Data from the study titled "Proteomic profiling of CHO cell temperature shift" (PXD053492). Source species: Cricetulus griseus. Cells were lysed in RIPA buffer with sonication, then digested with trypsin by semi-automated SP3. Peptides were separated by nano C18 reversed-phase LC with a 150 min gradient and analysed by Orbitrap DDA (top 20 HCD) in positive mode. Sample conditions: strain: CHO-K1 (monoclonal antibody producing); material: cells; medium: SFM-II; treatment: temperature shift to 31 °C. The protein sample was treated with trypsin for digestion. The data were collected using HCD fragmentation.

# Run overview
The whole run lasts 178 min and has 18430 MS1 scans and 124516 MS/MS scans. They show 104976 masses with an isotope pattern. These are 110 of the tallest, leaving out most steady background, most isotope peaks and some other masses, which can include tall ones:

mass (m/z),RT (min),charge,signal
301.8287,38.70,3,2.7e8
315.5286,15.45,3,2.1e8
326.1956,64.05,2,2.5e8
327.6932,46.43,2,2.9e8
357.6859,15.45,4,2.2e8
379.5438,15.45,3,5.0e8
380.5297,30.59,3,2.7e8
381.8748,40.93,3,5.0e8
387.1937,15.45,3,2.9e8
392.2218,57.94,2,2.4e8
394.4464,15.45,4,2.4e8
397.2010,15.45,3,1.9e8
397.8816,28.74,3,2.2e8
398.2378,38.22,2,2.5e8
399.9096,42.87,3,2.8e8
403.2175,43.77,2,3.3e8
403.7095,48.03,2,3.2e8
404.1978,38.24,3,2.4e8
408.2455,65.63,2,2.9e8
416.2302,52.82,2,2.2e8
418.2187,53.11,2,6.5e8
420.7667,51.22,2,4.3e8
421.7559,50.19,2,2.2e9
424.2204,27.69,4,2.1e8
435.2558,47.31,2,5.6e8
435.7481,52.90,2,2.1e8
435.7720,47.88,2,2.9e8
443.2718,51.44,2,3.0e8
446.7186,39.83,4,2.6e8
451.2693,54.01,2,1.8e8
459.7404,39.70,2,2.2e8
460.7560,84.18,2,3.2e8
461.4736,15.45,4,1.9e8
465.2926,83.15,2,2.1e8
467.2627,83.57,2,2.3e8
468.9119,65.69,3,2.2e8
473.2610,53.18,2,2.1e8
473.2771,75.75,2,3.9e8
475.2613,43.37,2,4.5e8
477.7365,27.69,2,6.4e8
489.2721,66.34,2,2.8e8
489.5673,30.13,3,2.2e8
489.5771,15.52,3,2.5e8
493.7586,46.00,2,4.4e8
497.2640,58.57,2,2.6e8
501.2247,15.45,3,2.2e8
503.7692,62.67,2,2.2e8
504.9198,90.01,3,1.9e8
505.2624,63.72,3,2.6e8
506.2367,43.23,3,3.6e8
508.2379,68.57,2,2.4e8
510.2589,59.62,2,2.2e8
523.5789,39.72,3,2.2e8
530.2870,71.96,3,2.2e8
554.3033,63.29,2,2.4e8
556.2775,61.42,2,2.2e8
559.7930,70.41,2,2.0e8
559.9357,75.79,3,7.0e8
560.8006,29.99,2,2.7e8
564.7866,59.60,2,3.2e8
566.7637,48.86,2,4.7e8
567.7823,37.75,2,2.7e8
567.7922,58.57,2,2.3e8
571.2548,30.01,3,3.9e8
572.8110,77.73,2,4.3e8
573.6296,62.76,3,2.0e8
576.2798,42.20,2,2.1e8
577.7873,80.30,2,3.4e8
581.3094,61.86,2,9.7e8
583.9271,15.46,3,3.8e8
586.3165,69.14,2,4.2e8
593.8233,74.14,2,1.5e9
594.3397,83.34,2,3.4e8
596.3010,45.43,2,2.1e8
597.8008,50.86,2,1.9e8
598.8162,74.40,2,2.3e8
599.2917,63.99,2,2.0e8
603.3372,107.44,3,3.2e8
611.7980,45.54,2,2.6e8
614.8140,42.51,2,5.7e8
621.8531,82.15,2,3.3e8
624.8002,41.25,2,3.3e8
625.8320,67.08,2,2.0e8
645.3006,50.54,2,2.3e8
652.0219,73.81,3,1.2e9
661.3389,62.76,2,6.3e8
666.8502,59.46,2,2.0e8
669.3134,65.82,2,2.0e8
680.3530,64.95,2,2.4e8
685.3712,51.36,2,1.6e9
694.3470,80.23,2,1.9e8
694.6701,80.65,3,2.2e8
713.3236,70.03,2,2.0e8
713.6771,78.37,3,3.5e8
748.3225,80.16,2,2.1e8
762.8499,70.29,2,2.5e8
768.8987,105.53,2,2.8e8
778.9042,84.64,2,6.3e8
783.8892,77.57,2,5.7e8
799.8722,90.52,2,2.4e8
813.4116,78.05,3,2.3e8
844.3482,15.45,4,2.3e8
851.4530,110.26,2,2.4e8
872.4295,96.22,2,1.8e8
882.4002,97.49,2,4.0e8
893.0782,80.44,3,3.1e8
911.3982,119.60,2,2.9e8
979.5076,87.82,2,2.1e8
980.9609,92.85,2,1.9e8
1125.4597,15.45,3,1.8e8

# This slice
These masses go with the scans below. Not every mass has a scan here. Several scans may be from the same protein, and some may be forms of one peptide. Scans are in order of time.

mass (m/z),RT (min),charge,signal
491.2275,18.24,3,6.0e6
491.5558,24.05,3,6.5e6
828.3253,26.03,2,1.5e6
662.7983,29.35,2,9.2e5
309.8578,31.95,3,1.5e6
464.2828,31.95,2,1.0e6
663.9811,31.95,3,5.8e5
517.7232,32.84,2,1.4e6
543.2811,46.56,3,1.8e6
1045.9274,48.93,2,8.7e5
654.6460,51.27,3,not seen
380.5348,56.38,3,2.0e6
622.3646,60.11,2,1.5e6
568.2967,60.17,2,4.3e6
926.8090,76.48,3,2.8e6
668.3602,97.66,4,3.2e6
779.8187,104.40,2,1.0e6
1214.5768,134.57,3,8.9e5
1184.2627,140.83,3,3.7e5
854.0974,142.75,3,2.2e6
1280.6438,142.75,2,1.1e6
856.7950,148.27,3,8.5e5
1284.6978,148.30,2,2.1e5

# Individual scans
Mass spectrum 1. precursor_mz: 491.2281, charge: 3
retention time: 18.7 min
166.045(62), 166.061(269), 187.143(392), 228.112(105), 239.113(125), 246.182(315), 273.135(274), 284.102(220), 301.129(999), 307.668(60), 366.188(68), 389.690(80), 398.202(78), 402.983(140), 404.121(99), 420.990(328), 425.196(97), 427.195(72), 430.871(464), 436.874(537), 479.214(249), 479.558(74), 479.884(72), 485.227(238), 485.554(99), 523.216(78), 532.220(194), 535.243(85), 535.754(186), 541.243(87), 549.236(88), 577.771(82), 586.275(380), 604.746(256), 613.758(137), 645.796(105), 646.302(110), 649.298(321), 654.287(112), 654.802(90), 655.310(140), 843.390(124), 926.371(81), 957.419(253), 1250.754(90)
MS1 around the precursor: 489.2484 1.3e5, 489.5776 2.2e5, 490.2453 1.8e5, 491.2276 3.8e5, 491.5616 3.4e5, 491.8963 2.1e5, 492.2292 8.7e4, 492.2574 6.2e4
Peak assignments: 246.182 [y2 +VK], 649.298 [y5 +NC(+57.02)E], 843.390 [y7 +GH], 957.419 [y8 +N], 479.214 [y8++], 535.754 [y9++ +I], 586.275 [y10++ +T], 654.802 [y11++ +H], 436.874 [y11+++], 301.129 [b2 +YH], 549.236 [b9++], 613.758 [b10++ +E], 577.771 [y10-NH3++], 645.796 [y11-H2O++], 646.302 [y11-NH3++], 604.746 [b10-H2O++], 654.287 [b11-H2O++], 273.135 [a2], 485.227 [precursor-H2O+++], 485.554 [precursor-NH3+++], 239.113 [int HT], 404.121 [int NC(+57.02)E]
Rank 1: YHTINGHNC(+57.02)EVK - 99%
Source protein: Heterogeneous nuclear ribonucleoprotein A3 (Hnrnpa3, A0A8C2LP26)

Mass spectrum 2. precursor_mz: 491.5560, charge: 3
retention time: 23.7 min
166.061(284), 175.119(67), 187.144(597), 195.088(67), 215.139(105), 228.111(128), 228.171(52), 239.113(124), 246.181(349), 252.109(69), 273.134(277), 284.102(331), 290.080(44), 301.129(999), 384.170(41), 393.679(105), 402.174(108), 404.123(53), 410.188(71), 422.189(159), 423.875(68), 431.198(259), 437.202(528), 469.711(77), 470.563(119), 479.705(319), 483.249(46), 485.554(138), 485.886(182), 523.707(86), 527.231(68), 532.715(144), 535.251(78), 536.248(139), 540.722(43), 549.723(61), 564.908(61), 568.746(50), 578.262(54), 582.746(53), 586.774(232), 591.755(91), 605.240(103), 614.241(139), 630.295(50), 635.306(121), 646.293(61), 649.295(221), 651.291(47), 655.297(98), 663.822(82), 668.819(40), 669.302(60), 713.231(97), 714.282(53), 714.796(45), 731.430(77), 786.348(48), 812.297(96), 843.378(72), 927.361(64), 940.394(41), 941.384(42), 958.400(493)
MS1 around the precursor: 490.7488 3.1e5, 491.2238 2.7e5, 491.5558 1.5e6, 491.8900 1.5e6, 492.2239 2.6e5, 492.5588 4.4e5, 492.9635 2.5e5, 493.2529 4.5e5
Relative to scan 1, this peptide measures about 0.98 Da heavier. The peaks in common include that scan's b2, y2, y5 and y7. Shifted by that mass, divided by the ion's charge: that scan's b9++ to 549.723, b10++ to 614.241, y8 to 958.400, y8++ to 479.705, y9++ to 536.248.
Peak assignments: 246.181 [y2 +VK], 535.251 [y4 +C(+57.02)E], 649.295 [y5 +N], 786.348 [y6 +H], 393.679 [y6++], 843.378 [y7 +G], 422.189 [y7++], 958.400 [y8 +N(+0.98)], 479.705 [y8++], 536.248 [y9++ +I], 586.774 [y10++ +T], 655.297 [y11++ +H], 437.202 [y11+++], 301.129 [b2 +YH], 402.174 [b3 +T], 630.295 [b5 +IN(+0.98)], 469.711 [b8++ +GHN], 549.723 [b9++ +C(+57.02)], 614.241 [b10++ +E], 228.171 [y2-H2O], 940.394 [y8-H2O], 941.384 [y8-NH3], 578.262 [y10-NH3++], 646.293 [y11-H2O++], 384.170 [b3-H2O], 669.302 [b6-H2O], 540.722 [b9-H2O++], 605.240 [b10-H2O++], 273.134 [a2], 485.554 [precursor-H2O+++], 485.886 [precursor-NH3+++], 187.144 [int TI-CO], 195.088 [int GH], 215.139 [int TI], 239.113 [int HT], 252.109 [int HN], 290.080 [int C(+57.02)E], 404.123 [int NC(+57.02)E]
Rank 1: YHTIN(+0.98)GHNC(+57.02)EVK - 99%
Source protein: Heterogeneous nuclear ribonucleoprotein A3 (Hnrnpa3, A0A8C2LP26)

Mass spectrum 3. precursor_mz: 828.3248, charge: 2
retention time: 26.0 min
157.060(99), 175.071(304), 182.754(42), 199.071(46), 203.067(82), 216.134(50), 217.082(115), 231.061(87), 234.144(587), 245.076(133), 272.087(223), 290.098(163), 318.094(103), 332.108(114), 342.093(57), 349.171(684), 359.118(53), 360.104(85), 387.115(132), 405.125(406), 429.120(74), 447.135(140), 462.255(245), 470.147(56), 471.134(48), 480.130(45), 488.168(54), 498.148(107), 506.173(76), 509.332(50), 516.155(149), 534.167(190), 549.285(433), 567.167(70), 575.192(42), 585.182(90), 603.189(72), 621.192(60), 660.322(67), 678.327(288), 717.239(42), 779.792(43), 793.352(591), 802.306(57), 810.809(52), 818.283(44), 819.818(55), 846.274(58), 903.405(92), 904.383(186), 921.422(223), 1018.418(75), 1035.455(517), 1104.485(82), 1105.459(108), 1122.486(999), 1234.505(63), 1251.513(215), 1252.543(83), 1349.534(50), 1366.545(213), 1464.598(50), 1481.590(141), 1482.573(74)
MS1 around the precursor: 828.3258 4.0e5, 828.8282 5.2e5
Peak assignments: 234.144 [y2 +SK], 349.171 [y3 +D], 462.255 [y4 +I], 549.285 [y5 +S], 678.327 [y6 +E], 793.352 [y7 +D], 921.422 [y8 +Q], 1035.455 [y9 +N], 1122.486 [y10 +S], 1366.545 [y12 +DE], 1481.590 [y13 +D], 175.071 [b2 +SS], 290.098 [b3 +D], 405.125 [b4 +D], 534.167 [b5 +E], 621.192 [b6 +S], 216.134 [y2-H2O], 660.322 [y6-H2O], 903.405 [y8-H2O], 904.383 [y8-NH3], 1018.418 [y9-NH3], 1104.485 [y10-H2O], 1105.459 [y10-NH3], 1234.505 [y11-NH3], 1349.534 [y12-NH3], 157.060 [b2-H2O], 272.087 [b3-H2O], 387.115 [b4-H2O], 516.155 [b5-H2O], 603.189 [b6-H2O], 717.239 [b7-H2O], 846.274 [b8-NH3], 506.173 [a5], 819.818 [precursor-NH3++], 199.071 [int ES-H2O], 203.067 [int SD], 217.082 [int ES], 231.061 [int DD], 245.076 [int DE], 318.094 [int SDD], 332.108 [int DES], 342.093 [int DDE-H2O], 360.104 [int DDE], 447.135 [int SDDE]
Rank 1: SSDDESNQDESIDSK - 99%
Source protein: Protein sel-1 homolog 1 (Sel1l, G3HA80)

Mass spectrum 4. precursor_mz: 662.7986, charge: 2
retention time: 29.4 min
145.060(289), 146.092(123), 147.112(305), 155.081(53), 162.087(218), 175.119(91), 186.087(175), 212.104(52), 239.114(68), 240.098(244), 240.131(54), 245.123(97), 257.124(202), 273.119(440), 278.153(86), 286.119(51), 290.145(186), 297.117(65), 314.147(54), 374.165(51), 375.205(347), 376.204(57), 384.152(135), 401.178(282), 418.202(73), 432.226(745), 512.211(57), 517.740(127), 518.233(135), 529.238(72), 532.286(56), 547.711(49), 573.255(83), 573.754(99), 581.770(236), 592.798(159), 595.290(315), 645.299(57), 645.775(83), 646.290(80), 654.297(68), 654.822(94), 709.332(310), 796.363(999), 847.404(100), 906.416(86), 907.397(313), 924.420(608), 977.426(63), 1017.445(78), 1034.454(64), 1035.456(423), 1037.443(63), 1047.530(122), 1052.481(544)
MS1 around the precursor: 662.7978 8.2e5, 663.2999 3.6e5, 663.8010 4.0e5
Peak assignments: 147.112 [y1 +K], 278.153 [y2 +M], 375.205 [y3 +P], 432.226 [y4 +G], 595.290 [y5 +Y], 709.332 [y6 +N], 796.363 [y7 +S], 924.420 [y8 +Q], 1052.481 [y9 +Q], 145.060 [b2 +SG], 273.119 [b3 +Q], 401.178 [b4 +Q], 529.238 [b5 +Q], 906.416 [y8-H2O], 907.397 [y8-NH3], 1035.456 [y9-NH3], 517.740 [y9-H2O++], 518.233 [y9-NH3++], 581.770 [y10-H2O++], 384.152 [b4-NH3], 512.211 [b5-NH3], 245.123 [a3], 155.081 [int GP], 186.087 [int GQ], 257.124 [int QQ], 286.119 [int GPM], 314.147 [int GQQ]
Rank 1: SGQQQSNYGPMK - 99%
Source protein: Heterogeneous nuclear ribonucleoprotein A3 (Hnrnpa3, A0A8C2LP26)

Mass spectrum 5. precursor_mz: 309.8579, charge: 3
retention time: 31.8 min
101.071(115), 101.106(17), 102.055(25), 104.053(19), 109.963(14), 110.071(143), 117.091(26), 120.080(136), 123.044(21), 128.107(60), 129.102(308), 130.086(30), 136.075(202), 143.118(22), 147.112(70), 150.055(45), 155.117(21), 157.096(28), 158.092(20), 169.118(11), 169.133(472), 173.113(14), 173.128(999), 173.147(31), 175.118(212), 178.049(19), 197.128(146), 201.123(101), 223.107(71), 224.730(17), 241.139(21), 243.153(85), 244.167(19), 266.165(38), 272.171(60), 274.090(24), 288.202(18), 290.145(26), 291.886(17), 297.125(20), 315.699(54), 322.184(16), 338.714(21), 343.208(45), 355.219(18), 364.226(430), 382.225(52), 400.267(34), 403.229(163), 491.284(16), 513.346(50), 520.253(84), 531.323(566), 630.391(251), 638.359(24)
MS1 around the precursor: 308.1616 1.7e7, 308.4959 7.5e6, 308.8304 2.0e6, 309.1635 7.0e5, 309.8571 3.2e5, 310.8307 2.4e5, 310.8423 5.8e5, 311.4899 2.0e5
Peak assignments: 175.118 [y1 +R], 290.145 [y2 +D], 403.229 [y3 +I], 531.323 [y4 +K], 266.165 [y4++], 630.391 [y5 +V], 315.699 [y5++], 364.226 [y6++ +P], 243.153 [y6+++], 201.123 [b2 +TV], 158.092 [y1-NH3], 355.219 [y6-H2O++], 173.128 [a2], 169.133 [int VP-CO], 197.128 [int VP], 101.106 [imm(K)]
Rank 1: TVPVKIDR - 99%
Source protein: Signal recognition particle subunit SRP68 (Srp68, A0A9J7GBS4)

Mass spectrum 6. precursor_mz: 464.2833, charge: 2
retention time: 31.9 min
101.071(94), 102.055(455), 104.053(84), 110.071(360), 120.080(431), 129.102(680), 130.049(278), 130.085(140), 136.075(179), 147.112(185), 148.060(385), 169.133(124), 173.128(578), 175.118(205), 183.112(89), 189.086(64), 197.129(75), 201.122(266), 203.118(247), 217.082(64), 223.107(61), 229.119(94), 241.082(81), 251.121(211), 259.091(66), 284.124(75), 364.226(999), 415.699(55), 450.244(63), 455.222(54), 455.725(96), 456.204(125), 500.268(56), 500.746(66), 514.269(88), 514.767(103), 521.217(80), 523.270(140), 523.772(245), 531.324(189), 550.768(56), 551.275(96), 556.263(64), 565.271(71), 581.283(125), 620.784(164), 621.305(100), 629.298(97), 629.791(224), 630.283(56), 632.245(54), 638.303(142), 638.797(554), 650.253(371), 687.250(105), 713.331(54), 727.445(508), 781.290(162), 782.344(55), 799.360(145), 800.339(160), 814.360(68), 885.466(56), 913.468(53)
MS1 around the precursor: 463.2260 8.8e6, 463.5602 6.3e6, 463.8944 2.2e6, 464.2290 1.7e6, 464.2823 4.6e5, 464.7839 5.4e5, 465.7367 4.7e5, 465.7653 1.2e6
Same neutral mass as scan 5, at another charge and at about the same time. The peaks in common include scan 5's b2, y1, y4 and y6++.
Peak assignments: 175.118 [y1 +R], 531.324 [y4 +KID], 727.445 [y6 +PV], 364.226 [y6++], 201.122 [b2 +TV], 183.112 [b2-H2O], 173.128 [a2]
Rank 1: TVPVKIDR - 80%; alternatively another sequence or form - 20%
Source protein: Signal recognition particle subunit SRP68 (Srp68, A0A9J7GBS4), if the peptide is right

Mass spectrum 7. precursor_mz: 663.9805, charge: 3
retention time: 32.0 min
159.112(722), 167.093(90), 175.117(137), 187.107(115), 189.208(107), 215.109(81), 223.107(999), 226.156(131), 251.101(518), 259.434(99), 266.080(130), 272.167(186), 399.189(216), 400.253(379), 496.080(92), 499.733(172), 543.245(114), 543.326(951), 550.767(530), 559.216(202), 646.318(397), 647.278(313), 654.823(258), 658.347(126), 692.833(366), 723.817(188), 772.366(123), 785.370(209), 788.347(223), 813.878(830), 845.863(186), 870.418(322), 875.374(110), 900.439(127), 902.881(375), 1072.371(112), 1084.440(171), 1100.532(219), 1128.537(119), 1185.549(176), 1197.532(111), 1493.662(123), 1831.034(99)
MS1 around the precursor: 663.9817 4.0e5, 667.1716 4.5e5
Peak assignments: 543.326 [y5], 272.167 [y5++], 658.347 [y6 +D], 900.439 [y10], 1128.537 [y14], 1185.549 [y15 +G], 692.833 [y18++ +GAA], 785.370 [y21++ +GGA], 813.878 [y22++ +G], 870.418 [y23++ +L], 251.101 [b2 +SY], 223.107 [a2]
Rank 1: SYLGGGAGAAGGGGGGGGADPGNKK - 90%
Source protein: YY1 transcription factor (A0A8C2QH45)

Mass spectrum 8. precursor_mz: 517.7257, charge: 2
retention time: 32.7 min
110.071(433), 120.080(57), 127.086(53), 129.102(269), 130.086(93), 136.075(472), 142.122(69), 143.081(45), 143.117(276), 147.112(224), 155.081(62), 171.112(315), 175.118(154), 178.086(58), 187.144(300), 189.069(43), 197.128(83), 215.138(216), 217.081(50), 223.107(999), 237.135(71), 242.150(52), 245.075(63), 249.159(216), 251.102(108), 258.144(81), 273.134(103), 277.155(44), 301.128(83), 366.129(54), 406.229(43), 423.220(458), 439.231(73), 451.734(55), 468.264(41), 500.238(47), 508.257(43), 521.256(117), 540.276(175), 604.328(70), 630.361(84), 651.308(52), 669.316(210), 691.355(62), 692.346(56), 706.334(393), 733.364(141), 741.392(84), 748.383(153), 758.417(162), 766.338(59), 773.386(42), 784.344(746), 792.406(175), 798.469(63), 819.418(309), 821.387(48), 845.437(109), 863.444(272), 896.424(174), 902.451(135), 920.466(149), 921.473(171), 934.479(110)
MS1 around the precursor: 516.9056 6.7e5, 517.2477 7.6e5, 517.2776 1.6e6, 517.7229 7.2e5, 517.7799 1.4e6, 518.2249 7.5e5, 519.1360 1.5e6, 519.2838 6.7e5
Peak assignments: 175.118 [y1 +R], 439.231 [y3 +YT], 540.276 [y4 +T], 669.316 [y5 +E], 784.344 [y6 +D], 251.102 [b2 +SY], 366.129 [b3 +D], 651.308 [y5-H2O], 766.338 [y6-H2O], 223.107 [a2], 136.075 [imm(Y)]
Rank 1: SYDETYTR - 99%
Source protein: Protein phosphatase 1 regulatory subunit (A0A8C2MD94)
Probable co-eluting peptide: MGPGSSELQK (2+), giving 147.112 [y1], 189.069 [b2], 604.328 [y5], 691.355 [y6], 748.383 [y7], 845.437 [y8], 902.451 [y9]

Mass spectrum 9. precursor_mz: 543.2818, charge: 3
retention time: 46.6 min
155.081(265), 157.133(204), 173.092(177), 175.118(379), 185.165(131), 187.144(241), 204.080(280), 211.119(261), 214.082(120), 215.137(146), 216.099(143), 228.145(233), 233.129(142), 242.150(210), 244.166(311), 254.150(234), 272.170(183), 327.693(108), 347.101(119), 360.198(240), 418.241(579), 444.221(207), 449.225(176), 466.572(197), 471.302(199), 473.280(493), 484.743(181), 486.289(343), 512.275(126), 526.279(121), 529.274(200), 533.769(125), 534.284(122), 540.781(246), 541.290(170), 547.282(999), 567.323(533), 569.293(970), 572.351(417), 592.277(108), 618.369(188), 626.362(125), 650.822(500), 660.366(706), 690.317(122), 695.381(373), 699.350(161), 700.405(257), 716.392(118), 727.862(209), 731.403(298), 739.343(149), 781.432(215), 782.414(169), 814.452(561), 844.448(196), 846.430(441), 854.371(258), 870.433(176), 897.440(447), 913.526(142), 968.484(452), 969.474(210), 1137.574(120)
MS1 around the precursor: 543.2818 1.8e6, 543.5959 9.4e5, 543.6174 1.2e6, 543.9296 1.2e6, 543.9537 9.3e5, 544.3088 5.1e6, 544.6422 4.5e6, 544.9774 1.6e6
Peak assignments: 175.118 [y1 +R], 418.241 [y4 +TAA], 547.282 [y5 +E], 660.366 [y6 +L], 731.403 [y7 +A], 846.430 [y8 +D], 228.145 [b2 +AR], 567.323 [b5 +PLE], 782.414 [b7 +SQ], 897.440 [b8 +D], 449.225 [b8++], 968.484 [b9 +A], 484.743 [b9++], 541.290 [b10++ +L], 529.274 [y5-H2O], 211.119 [b2-NH3]
Rank 1: ARPLESQDALETAAR - 99%
Source protein: ATP-binding cassette sub-family C member 5 (Abcc5, A0A9J7JGL1)
Probable co-eluting peptide: SSGPYGGGGQYFAKPR (3+), giving 272.170 [y2], 471.302 [y4], 618.369 [y5], 781.432 [y6], 1137.574 [y11]

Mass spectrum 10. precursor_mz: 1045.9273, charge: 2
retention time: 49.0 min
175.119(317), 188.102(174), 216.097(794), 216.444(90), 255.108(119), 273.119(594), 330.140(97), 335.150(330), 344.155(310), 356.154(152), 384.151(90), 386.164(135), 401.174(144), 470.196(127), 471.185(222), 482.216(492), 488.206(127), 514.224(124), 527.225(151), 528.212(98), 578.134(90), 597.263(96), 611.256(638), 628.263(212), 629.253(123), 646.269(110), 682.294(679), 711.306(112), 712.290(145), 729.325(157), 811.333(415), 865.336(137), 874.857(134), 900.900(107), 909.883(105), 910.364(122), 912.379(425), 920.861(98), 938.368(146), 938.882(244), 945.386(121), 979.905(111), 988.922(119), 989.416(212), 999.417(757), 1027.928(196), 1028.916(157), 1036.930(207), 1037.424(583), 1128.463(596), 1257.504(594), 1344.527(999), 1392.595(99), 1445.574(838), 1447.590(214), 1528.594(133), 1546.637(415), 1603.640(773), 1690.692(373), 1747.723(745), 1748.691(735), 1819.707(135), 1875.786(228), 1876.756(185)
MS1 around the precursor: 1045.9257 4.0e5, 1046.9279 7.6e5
Peak assignments: 175.119 [y1 +R], 335.150 [y2 +C(+57.02)], 482.216 [y3 +F], 611.256 [y4 +E], 682.294 [y5 +A], 811.333 [y6 +E], 912.379 [y7 +T], 999.417 [y8 +S], 1128.463 [y9 +E], 1257.504 [y10 +E], 629.253 [y10++], 1344.527 [y11 +S], 1445.574 [y12 +T], 1546.637 [y13 +T], 1603.640 [y14 +G], 1690.692 [y15 +S], 1747.723 [y16 +G], 909.883 [y17++ +A], 1875.786 [y18 +G], 938.368 [y18++], 988.922 [y19++ +T], 216.097 [b2 +NT], 273.119 [b3 +G], 344.155 [b4 +A], 401.174 [b5 +G], 488.206 [b6 +S], 646.269 [b8 +GT], 1528.594 [y13-H2O], 865.336 [y16-H2O++], 979.905 [y19-H2O++], 255.108 [b3-H2O], 384.151 [b5-NH3], 470.196 [b6-H2O], 471.185 [b6-NH3], 527.225 [b7-H2O], 528.212 [b7-NH3], 628.263 [b8-H2O], 729.325 [b9-H2O], 945.386 [b11-H2O], 188.102 [a2], 1036.930 [precursor-H2O++], 1037.424 [precursor-NH3++], 989.416 [y19++ M+1]
Rank 1: NTGAGSGTTSEESTEAEFC(+57.02)R - 99%
Source protein: Stromal interaction molecule 1 (A0A8C2QMI8)

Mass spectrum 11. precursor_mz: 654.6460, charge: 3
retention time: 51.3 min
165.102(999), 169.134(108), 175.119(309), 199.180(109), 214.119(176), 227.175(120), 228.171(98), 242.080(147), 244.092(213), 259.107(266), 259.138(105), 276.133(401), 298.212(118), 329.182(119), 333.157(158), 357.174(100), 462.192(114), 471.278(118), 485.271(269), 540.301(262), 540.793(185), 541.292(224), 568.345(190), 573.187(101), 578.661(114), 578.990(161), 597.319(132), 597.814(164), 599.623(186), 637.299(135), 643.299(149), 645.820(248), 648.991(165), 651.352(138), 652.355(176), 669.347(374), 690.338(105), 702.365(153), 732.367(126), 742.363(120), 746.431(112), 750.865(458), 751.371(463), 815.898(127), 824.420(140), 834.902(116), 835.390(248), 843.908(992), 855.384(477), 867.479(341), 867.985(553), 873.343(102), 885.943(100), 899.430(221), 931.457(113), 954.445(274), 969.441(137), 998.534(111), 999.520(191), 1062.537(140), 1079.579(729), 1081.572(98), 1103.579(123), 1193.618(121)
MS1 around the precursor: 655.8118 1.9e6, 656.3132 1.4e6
Peak assignments: 568.345 [y5], 1079.579 [y9], 540.301 [y9++], 1193.618 [y10 +N], 597.319 [y10++], 669.347 [y12++ +GS], 750.865 [y13++ +Y], 843.908 [y15++ +GE], 276.133 [b2 +FQ], 333.157 [b3 +G], 462.192 [b4 +E], 1062.537 [y9-NH3], 742.363 [y13-NH3++], 834.902 [y15-H2O++], 835.390 [y15-NH3++], 259.107 [b2-NH3], 899.430 [b16-H2O++], 751.371 [y13++ M+1]
Rank 1: FQGEYGSNPEERPPNLK - 90%
Source protein: U3 small nucleolar RNA-associated protein 25 homolog (Utp25, A0A8C2QLE2)

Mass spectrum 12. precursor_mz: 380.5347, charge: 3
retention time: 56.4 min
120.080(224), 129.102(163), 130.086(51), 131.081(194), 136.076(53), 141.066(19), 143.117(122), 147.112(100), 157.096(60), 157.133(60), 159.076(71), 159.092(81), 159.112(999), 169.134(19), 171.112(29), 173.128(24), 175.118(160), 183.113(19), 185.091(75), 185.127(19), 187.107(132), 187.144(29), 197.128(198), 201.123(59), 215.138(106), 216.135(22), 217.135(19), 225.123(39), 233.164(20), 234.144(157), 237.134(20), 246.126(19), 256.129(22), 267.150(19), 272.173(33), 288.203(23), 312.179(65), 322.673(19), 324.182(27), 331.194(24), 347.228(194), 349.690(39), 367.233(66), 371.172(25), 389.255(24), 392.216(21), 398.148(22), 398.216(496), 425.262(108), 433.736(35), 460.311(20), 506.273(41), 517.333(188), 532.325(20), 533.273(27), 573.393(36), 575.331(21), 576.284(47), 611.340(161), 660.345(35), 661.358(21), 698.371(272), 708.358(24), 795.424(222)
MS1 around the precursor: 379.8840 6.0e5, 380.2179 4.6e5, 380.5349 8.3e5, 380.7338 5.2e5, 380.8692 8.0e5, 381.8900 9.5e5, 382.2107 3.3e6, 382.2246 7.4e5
Peak assignments: 175.118 [y1 +R], 312.179 [y2 +H], 425.262 [y3 +L], 611.340 [y4 +W], 698.371 [y5 +S], 349.690 [y5++], 795.424 [y6 +P], 398.216 [y6++], 433.736 [y7++ +A], 187.107 [b2 +SV], 256.129 [b3-H2O], 159.112 [a2], 131.081 [int SA-CO], 141.066 [int SA-H2O], 157.096 [int PS-CO], 159.076 [int SA], 185.091 [int PS], 371.172 [int PSW], 159.092 [imm(W)]
Rank 1: SVSAPSWLHR - 99%
Source protein: Vigilin (Hdlbp, G3H4V0)

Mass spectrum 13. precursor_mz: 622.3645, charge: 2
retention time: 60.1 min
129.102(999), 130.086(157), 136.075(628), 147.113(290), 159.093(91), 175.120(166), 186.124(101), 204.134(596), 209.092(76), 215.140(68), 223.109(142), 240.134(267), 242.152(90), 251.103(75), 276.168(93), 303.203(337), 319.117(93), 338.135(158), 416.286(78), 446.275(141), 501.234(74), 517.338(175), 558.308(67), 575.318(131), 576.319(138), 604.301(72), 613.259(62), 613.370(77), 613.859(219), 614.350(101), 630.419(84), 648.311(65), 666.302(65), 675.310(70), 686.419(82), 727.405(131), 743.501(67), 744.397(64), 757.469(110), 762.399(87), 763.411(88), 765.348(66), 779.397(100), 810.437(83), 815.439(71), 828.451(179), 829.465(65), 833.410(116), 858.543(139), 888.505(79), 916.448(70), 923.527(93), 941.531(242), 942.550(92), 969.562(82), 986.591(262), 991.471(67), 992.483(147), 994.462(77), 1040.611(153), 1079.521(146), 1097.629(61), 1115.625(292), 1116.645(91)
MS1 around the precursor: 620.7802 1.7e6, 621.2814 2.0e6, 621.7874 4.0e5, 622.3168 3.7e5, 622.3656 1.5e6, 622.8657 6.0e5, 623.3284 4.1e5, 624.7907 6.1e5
Peak assignments: 147.113 [y1 +K], 204.134 [y2 +G], 303.203 [y3 +V], 416.286 [y4 +I], 517.338 [y5 +T], 630.419 [y6 +I], 743.501 [y7 +L], 858.543 [y8 +D], 986.591 [y9 +Q], 1115.625 [y10 +E], 558.308 [y10++], 501.234 [b4], 727.405 [b6 +LI], 828.451 [b7 +T], 941.531 [b8 +I], 1040.611 [b9 +V], 1097.629 [b10 +G], 129.102 [y1-H2O], 130.086 [y1-NH3], 186.124 [y2-H2O], 969.562 [y9-NH3], 240.134 [b2-H2O], 810.437 [b7-H2O], 923.527 [b8-H2O], 613.370 [precursor-H2O++], 613.859 [precursor-NH3++], 215.140 [int IT]
Rank 1: KEQDLITIVGK - 99%
Source protein: Vigilin (Hdlbp, G3H4V0)

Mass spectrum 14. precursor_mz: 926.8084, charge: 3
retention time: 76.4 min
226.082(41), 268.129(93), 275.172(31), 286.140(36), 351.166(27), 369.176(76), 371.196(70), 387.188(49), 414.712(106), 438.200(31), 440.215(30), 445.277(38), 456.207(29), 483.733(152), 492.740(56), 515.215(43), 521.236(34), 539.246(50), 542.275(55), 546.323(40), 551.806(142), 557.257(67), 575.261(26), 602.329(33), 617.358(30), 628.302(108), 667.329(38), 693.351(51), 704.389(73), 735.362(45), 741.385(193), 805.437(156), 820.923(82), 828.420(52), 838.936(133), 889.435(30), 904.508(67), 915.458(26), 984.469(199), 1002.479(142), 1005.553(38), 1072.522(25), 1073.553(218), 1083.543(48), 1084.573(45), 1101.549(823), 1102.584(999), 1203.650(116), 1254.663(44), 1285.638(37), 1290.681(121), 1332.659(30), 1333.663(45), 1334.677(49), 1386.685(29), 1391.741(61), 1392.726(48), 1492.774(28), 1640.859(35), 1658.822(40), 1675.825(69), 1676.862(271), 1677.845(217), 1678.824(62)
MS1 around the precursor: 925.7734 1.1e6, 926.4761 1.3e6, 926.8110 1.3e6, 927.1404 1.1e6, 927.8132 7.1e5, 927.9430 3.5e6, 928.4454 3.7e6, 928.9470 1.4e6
Peak assignments: 275.172 [y2 +QK], 445.277 [y4 +GL], 546.323 [y5 +T], 617.358 [y6 +A], 704.389 [y7 +S], 805.437 [y8 +T], 904.508 [y9 +V], 1005.553 [y10 +T], 551.806 [y11++ +P], 1203.650 [y12 +T], 602.329 [y12++], 1290.681 [y13 +S], 1391.741 [y14 +T], 1492.774 [y15 +T], 1676.862 [y17 +PS], 838.936 [y17++], 515.215 [b4], 628.302 [b5 +L], 741.385 [b6 +I], 371.196 [b6++], 828.420 [b7 +S], 414.712 [b7++], 915.458 [b8 +S], 1002.479 [b9 +S], 1101.549 [b10 +V], 1285.638 [b12 +PS], 1386.685 [b13 +T], 1675.825 [b16 +TST], 984.469 [b9-H2O], 492.740 [b9-H2O++], 1083.543 [b10-H2O], 542.275 [b10-H2O++], 735.362 [b14-H2O++], 1072.522 [b21-NH3++], 1073.553 [a10], 268.129 [int PST-H2O], 286.140 [int PST], 387.188 [int PSTT], 575.261 [int PSTTST]
Rank 1: RQDDLISSSVPSTTSTPTVTSATGLQK isolated at M+1 - 99%
Source protein: Protein phosphatase 1 regulatory subunit (A0A8C2MD94)

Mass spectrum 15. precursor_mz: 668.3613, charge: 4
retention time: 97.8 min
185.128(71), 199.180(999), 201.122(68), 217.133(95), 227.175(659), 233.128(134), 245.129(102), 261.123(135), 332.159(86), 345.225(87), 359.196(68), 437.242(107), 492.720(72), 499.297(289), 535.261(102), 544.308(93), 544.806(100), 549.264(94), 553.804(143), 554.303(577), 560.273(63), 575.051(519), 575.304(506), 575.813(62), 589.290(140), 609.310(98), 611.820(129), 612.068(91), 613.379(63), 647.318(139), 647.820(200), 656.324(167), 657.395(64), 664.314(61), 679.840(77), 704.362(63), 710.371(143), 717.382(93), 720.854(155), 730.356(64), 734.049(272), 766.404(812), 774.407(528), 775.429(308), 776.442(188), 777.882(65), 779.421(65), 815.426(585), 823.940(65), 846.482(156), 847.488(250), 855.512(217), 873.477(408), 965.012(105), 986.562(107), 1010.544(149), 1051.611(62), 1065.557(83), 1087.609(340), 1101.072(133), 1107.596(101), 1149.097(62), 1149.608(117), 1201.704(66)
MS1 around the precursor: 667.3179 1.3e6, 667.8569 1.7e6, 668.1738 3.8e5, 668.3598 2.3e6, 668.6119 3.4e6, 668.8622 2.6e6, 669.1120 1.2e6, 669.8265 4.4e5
Peak assignments: 345.225 [y3 +AVR], 589.290 [y5 +ED], 717.382 [y6 +K], 359.196 [y6++], 774.407 [y7 +G], 873.477 [y8 +V], 437.242 [y8++], 986.562 [y9 +I], 1087.609 [y10 +T], 544.308 [y10++], 657.395 [y12++ +LI], 965.012 [y17++], 710.371 [y19+++ +AE], 734.049 [y20+++ +A], 1149.097 [y21++ +P], 766.404 [y21+++], 575.051 [y21++++], 815.426 [y22+++ +F], 611.820 [y22++++], 227.175 [b2 +II], 199.180 [a2], 217.133 [int FP-CO], 245.129 [int FP], 544.806 [y10++ M+1], 575.304 [y21++++ M+1], 612.068 [y22++++ M+1], 1149.608 [y21++ M+1]
Rank 1: IIFPAAEDKEQDLITIVGKEDAVR - 99%
Source protein: Vigilin (Hdlbp, G3H4V0)

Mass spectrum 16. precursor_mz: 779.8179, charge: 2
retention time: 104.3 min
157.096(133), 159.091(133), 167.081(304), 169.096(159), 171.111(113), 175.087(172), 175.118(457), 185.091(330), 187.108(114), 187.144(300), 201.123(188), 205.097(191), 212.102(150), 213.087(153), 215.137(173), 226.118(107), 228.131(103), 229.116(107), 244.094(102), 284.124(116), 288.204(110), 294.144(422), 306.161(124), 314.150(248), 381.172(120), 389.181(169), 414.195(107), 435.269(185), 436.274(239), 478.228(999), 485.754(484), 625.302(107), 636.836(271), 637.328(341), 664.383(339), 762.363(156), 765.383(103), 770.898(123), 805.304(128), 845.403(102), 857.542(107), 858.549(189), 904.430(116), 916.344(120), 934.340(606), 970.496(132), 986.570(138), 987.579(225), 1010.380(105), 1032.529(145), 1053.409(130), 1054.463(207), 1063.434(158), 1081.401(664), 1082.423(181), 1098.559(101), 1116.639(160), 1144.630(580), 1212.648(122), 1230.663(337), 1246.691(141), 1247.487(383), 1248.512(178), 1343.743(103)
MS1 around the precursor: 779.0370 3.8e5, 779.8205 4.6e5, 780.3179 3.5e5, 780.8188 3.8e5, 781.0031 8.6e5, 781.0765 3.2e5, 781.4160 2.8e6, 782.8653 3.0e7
Peak assignments: 294.144 [y3 +FGA], 381.172 [y4 +S], 478.228 [y5 +P], 625.302 [y6 +F], 169.096 [b2 +AP], 284.124 [b3 +D], 805.304 [b8], 934.340 [b9 +E], 1081.401 [b10 +F], 916.344 [b9-H2O], 1247.487 [b12-H2O], 1053.409 [a10], 389.181 [int PSFG]
Rank 1: APDMSSSEEFPSFGA - 99%
Source protein: Vigilin (Hdlbp, G3H4V0)

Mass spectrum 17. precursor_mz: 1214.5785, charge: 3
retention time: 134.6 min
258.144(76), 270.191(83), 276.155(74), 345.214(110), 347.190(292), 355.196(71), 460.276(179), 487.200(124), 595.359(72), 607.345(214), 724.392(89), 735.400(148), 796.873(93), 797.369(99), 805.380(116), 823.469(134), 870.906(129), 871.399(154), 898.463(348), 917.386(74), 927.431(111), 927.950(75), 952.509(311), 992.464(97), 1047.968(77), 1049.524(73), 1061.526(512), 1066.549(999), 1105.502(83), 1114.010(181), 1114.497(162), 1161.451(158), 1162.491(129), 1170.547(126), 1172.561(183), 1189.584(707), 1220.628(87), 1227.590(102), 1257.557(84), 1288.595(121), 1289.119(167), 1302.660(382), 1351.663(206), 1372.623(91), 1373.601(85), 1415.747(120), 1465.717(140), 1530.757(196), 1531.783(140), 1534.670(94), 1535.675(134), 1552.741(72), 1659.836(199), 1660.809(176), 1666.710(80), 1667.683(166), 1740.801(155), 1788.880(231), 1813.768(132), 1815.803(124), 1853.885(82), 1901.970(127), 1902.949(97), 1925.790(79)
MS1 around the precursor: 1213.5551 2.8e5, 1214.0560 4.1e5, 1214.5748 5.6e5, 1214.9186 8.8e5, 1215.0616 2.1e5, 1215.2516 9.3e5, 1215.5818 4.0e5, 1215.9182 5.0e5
Peak assignments: 276.155 [y2 +EK], 347.190 [y3 +A], 460.276 [y4 +L], 607.345 [y5 +F], 735.400 [y6 +Q], 898.463 [y7 +Y], 1061.526 [y8 +Y], 1189.584 [y9 +Q], 1302.660 [y10 +I], 1415.747 [y11 +L], 1530.757 [y12 +D], 1659.836 [y13 +E], 1788.880 [y14 +E], 1901.970 [y15 +L], 1288.595 [y22++], 270.191 [b2 +IR], 595.359 [b5 +LPD], 724.392 [b6 +E], 823.469 [b7 +V], 952.509 [b8 +E], 1066.549 [b9 +N], 1220.628 [b11 +PG], 1351.663 [b12 +M], 1465.717 [b13 +N], 1552.741 [b14 +S], 805.380 [b15++ +G], 1740.801 [b16 +M], 870.906 [b16++], 1853.885 [b17 +L], 927.431 [b17++], 1114.010 [b20++ +EED], 1170.547 [b21++ +L], 1372.623 [b24++ +IQY], 258.144 [y2-H2O], 1172.561 [y9-NH3], 1049.524 [b9-NH3], 796.873 [b15-NH3++], 1047.968 [b19-NH3++], 1105.502 [b20-NH3++], 487.200 [int LEED], 797.369 [b15-NH3++ M+1], 871.399 [b16++ M+1]
Rank 1: IRLPDEVENPGMNSGMLEEDLIQYYQFLAEK - 99%
Source protein: Protein sel-1 homolog 1 (Sel1l, G3HA80)

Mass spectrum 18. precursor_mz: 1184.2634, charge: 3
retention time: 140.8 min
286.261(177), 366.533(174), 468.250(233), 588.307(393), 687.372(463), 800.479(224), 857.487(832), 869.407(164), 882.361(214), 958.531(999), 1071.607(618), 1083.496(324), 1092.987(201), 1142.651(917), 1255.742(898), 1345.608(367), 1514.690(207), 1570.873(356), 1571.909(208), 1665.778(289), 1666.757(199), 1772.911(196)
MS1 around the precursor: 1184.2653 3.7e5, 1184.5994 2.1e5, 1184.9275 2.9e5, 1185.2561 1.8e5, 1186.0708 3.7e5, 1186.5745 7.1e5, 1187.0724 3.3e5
Peak assignments: 588.307 [y5], 687.372 [y6 +V], 857.487 [y8 +GL], 958.531 [y9 +T], 1071.607 [y10 +I], 1142.651 [y11 +A], 1255.742 [y12 +I], 1570.873 [y15 +SDI], 1345.608 [b11], 1083.496 [b19-NH3++]
Rank 1: MMDEFEVNIHVPAPELQSDIIAITGLVANLDR - 90%
Source protein: Vigilin (Hdlbp, G3H4V0)

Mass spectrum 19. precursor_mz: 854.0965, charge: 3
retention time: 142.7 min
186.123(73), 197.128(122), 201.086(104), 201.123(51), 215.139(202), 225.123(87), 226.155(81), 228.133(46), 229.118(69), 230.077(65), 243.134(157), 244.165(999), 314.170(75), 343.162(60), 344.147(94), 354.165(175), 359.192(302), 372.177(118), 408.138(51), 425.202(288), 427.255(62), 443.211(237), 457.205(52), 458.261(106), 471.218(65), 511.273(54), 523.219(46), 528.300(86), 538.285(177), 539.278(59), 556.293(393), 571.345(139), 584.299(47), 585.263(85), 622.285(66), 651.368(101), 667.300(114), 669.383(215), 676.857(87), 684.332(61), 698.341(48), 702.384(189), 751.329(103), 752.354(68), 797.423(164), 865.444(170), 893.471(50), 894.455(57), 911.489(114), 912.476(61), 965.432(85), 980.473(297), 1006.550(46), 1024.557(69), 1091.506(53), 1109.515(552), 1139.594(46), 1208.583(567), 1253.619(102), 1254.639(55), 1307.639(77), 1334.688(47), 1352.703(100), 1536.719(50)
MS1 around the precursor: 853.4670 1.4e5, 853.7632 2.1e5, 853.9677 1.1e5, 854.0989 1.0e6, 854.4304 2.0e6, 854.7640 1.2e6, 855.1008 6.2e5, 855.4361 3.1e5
Peak assignments: 244.165 [y2 +PK], 359.192 [y3 +D], 458.261 [y4 +V], 571.345 [y5 +L], 702.384 [y6 +M], 865.444 [y7 +Y], 980.473 [y8 +D], 1109.515 [y9 +E], 1208.583 [y10 +V], 1307.639 [y11 +V], 1536.719 [y13 +DN], 243.134 [b2 +EL], 372.177 [b3 +E], 443.211 [b4 +A], 556.293 [b5 +L], 669.383 [b6 +I], 911.489 [b8 +QN], 1024.557 [b9 +L], 1139.594 [b10 +D], 1253.619 [b11 +N], 1352.703 [b12 +V], 226.155 [y2-H2O], 1091.506 [y9-H2O], 225.123 [b2-H2O], 354.165 [b3-H2O], 425.202 [b4-H2O], 538.285 [b5-H2O], 651.368 [b6-H2O], 893.471 [b8-H2O], 894.455 [b8-NH3], 1006.550 [b9-H2O], 1334.688 [b12-H2O], 215.139 [a2], 528.300 [a5], 201.086 [int EA], 201.123 [int LD-CO], 228.133 [int NL], 229.118 [int LD], 230.077 [int DN], 314.170 [int LEA], 343.162 [int NLD], 344.147 [int VED], 408.138 [int EDY], 427.255 [int LEAL], 457.205 [int NLDN], 471.218 [int QNLD], 523.219 [int DYML]
Rank 1: ELEALIQNLDNVVEDYMLVDPK - 99%
Source protein: Vigilin (Hdlbp, G3H4V0)

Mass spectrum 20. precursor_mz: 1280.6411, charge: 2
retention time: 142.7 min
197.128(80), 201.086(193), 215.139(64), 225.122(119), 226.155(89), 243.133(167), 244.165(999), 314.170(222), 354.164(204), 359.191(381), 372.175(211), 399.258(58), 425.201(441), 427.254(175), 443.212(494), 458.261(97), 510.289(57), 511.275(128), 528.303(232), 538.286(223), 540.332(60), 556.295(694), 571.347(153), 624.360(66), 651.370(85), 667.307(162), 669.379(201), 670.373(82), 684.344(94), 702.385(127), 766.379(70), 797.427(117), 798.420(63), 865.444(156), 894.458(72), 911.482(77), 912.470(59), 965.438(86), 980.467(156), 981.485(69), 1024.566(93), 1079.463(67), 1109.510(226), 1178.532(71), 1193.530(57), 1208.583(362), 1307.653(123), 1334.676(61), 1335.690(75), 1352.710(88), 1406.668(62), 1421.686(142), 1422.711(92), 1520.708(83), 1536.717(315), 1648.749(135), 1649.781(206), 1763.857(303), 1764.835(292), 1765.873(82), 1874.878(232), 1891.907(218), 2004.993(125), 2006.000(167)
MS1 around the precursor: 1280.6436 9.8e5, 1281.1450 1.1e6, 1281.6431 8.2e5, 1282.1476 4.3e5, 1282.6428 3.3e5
The same neutral mass as scan 19, in a different charge state and at about the same time. The peaks in common include scan 19's y5, y6, y7, y8, y9, y10, y11 and y13.
Peak assignments: 244.165 [y2 +PK], 359.191 [y3 +D], 458.261 [y4 +V], 571.347 [y5 +L], 702.385 [y6 +M], 865.444 [y7 +Y], 980.467 [y8 +D], 1109.510 [y9 +E], 1208.583 [y10 +V], 1307.653 [y11 +V], 1421.686 [y12 +N], 1536.717 [y13 +D], 1763.857 [y15 +NL], 1891.907 [y16 +Q], 2004.993 [y17 +I], 243.133 [b2 +EL], 372.175 [b3 +E], 443.212 [b4 +A], 556.295 [b5 +L], 669.379 [b6 +I], 797.427 [b7 +Q], 911.482 [b8 +N], 1024.566 [b9 +L], 1352.710 [b12 +DNV], 226.155 [y2-H2O], 1874.878 [y16-NH3], 225.122 [b2-H2O], 354.164 [b3-H2O], 425.201 [b4-H2O], 538.286 [b5-H2O], 651.370 [b6-H2O], 894.458 [b8-NH3], 1334.676 [b12-H2O], 1335.690 [b12-NH3], 215.139 [a2], 528.303 [a5], 201.086 [int EA], 314.170 [int LEA], 427.254 [int LEAL], 2006.000 [y17 M+1]
Rank 1: ELEALIQNLDNVVEDYMLVDPK - 99%
Source protein: Vigilin (Hdlbp, G3H4V0)

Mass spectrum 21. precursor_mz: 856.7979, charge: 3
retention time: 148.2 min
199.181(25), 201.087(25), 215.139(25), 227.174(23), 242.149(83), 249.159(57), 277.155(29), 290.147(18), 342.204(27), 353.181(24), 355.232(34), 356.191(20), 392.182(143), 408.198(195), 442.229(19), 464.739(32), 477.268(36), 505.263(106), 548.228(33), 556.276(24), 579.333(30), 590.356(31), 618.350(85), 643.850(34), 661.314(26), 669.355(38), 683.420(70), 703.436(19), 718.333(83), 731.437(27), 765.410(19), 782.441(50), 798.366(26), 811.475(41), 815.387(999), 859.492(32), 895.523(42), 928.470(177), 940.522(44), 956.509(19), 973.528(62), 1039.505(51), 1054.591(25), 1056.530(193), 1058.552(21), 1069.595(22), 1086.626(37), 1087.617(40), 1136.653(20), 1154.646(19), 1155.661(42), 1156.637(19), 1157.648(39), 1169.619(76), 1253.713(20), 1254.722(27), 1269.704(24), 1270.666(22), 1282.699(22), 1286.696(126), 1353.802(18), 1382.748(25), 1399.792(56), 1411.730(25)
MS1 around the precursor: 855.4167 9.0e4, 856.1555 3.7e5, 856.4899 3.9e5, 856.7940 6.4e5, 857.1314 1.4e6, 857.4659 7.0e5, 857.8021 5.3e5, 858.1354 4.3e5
Peak assignments: 290.147 [y2 +DR], 548.228 [y4 +EE], 661.314 [y5 +L], 718.333 [y6 +G], 815.387 [y7 +P], 408.198 [y7++], 928.470 [y8 +L], 464.739 [y8++], 1056.530 [y9 +Q], 1169.619 [y10 +L], 1282.699 [y11 +L], 1411.730 [y12 +E], 277.155 [b2 +LY], 392.182 [b3 +D], 505.263 [b4 +I], 618.350 [b5 +I], 731.437 [b6 +L], 859.492 [b7 +Q], 973.528 [b8 +N], 1086.626 [b9 +L], 1157.648 [b10 +A], 1286.696 [b11 +E], 1399.792 [b12 +L], 798.366 [y7-NH3], 1039.505 [y9-NH3], 956.509 [b8-NH3], 1069.595 [b9-NH3], 1382.748 [b12-NH3], 249.159 [a2], 477.268 [a4], 590.356 [a5], 703.436 [a6], 199.181 [int II-CO], 201.087 [int AE], 227.174 [int II], 242.149 [int LQ], 342.204 [int DII], 355.232 [int ILQ], 356.191 [int LQN]
Rank 1: LYDIILQNLAELLQLPGLEEDR - 99%
Source protein: Signal recognition particle subunit SRP68 (Srp68, A0A9J7GBS4)

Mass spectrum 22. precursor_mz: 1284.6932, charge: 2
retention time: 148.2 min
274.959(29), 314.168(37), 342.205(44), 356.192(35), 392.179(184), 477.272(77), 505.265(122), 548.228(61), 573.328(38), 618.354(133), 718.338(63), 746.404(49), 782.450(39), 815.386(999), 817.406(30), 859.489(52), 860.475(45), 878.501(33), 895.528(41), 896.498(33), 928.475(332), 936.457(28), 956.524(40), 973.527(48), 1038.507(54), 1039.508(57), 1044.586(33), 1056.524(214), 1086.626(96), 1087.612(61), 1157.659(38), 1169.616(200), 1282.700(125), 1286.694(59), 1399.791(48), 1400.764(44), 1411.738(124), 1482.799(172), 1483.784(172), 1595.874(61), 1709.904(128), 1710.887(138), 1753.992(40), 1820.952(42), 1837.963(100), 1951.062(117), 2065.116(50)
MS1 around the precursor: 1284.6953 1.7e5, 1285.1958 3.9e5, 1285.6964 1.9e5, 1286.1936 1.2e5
Same neutral mass as scan 21, at another charge and at about the same time. Recurring here: scan 21's y4, y6, y7, y8, y9, y10, y11 and y12.
Peak assignments: 548.228 [y4], 718.338 [y6 +GL], 815.386 [y7 +P], 928.475 [y8 +L], 1056.524 [y9 +Q], 1169.616 [y10 +L], 1282.700 [y11 +L], 1411.738 [y12 +E], 1482.799 [y13 +A], 1595.874 [y14 +L], 1709.904 [y15 +N], 1837.963 [y16 +Q], 1951.062 [y17 +L], 392.179 [b3 +LYD], 505.265 [b4 +I], 618.354 [b5 +I], 859.489 [b7 +LQ], 973.527 [b8 +N], 1086.626 [b9 +L], 1157.659 [b10 +A], 1286.694 [b11 +E], 1399.791 [b12 +L], 1753.992 [b15 +LQL], 1038.507 [y9-H2O], 1039.508 [y9-NH3], 1820.952 [y16-NH3], 956.524 [b8-NH3], 477.272 [a4], 314.168 [int LAE], 342.205 [int DII], 356.192 [int LQN]
Rank 1: LYDIILQNLAELLQLPGLEEDR - 99%
Source protein: Signal recognition particle subunit SRP68 (Srp68, A0A9J7GBS4)

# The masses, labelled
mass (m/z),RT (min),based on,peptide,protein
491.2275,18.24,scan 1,YHTINGHNC(+57.02)EVK,Hnrnpa3
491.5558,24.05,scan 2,YHTIN(+0.98)GHNC(+57.02)EVK,Hnrnpa3
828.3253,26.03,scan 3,SSDDESNQDESIDSK,Sel1l
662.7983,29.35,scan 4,SGQQQSNYGPMK,Hnrnpa3
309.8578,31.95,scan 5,TVPVKIDR,Srp68
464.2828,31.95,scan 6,TVPVKIDR (uncertain),"Srp68, if the peptide is right"
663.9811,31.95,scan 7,SYLGGGAGAAGGGGGGGGADPGNKK,YY1 transcription factor (A0A8C2QH45)
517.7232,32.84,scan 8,SYDETYTR,Protein phosphatase 1 regulatory subunit (A0A8C2MD94)
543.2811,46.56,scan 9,ARPLESQDALETAAR,Abcc5
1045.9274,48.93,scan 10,NTGAGSGTTSEESTEAEFC(+57.02)R,Stromal interaction molecule 1 (A0A8C2QMI8)
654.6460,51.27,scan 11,FQGEYGSNPEERPPNLK,Utp25
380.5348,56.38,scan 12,SVSAPSWLHR,Hdlbp
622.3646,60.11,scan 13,KEQDLITIVGK,Hdlbp
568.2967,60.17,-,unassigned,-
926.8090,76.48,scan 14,RQDDLISSSVPSTTSTPTVTSATGLQK isolated at M+1,Protein phosphatase 1 regulatory subunit (A0A8C2MD94)
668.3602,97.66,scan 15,IIFPAAEDKEQDLITIVGKEDAVR,Hdlbp
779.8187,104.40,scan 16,APDMSSSEEFPSFGA,Hdlbp
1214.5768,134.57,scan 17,IRLPDEVENPGMNSGMLEEDLIQYYQFLAEK,Sel1l
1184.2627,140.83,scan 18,MMDEFEVNIHVPAPELQSDIIAITGLVANLDR,Hdlbp
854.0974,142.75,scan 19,ELEALIQNLDNVVEDYMLVDPK,Hdlbp
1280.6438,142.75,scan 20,ELEALIQNLDNVVEDYMLVDPK,Hdlbp
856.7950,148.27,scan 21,LYDIILQNLAELLQLPGLEEDR,Srp68
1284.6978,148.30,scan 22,LYDIILQNLAELLQLPGLEEDR,Srp68

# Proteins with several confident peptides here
- Scans 1, 2 and 4: 2 peptides of Heterogeneous nuclear ribonucleoprotein A3 (Hnrnpa3, A0A8C2LP26). These scans cover residues 188-199 and 337-348 of its 379 residues.
- Scans 3 and 17: 2 peptides of Protein sel-1 homolog 1 (Sel1l, G3HA80). These scans cover residues 22-36 and 340-370 of its 794 residues.
- Scans 5, 21 and 22: 2 peptides of Signal recognition particle subunit SRP68 (Srp68, A0A9J7GBS4). These scans cover residues 301-308 and 426-447 of its 625 residues. Scan 6 may belong here too.
- Scans 8 and 14: 2 peptides of Protein phosphatase 1 regulatory subunit (A0A8C2MD94). These scans cover residues 558-584 and 761-768 of its 1031 residues.
- Scans 12, 13, 15, 16, 18, 19 and 20: 6 peptides of Vigilin (Hdlbp, G3H4V0). These scans cover residues 368-377, 761-784, 789-810, 998-1029 and 1241-1255 of its 1268 residues.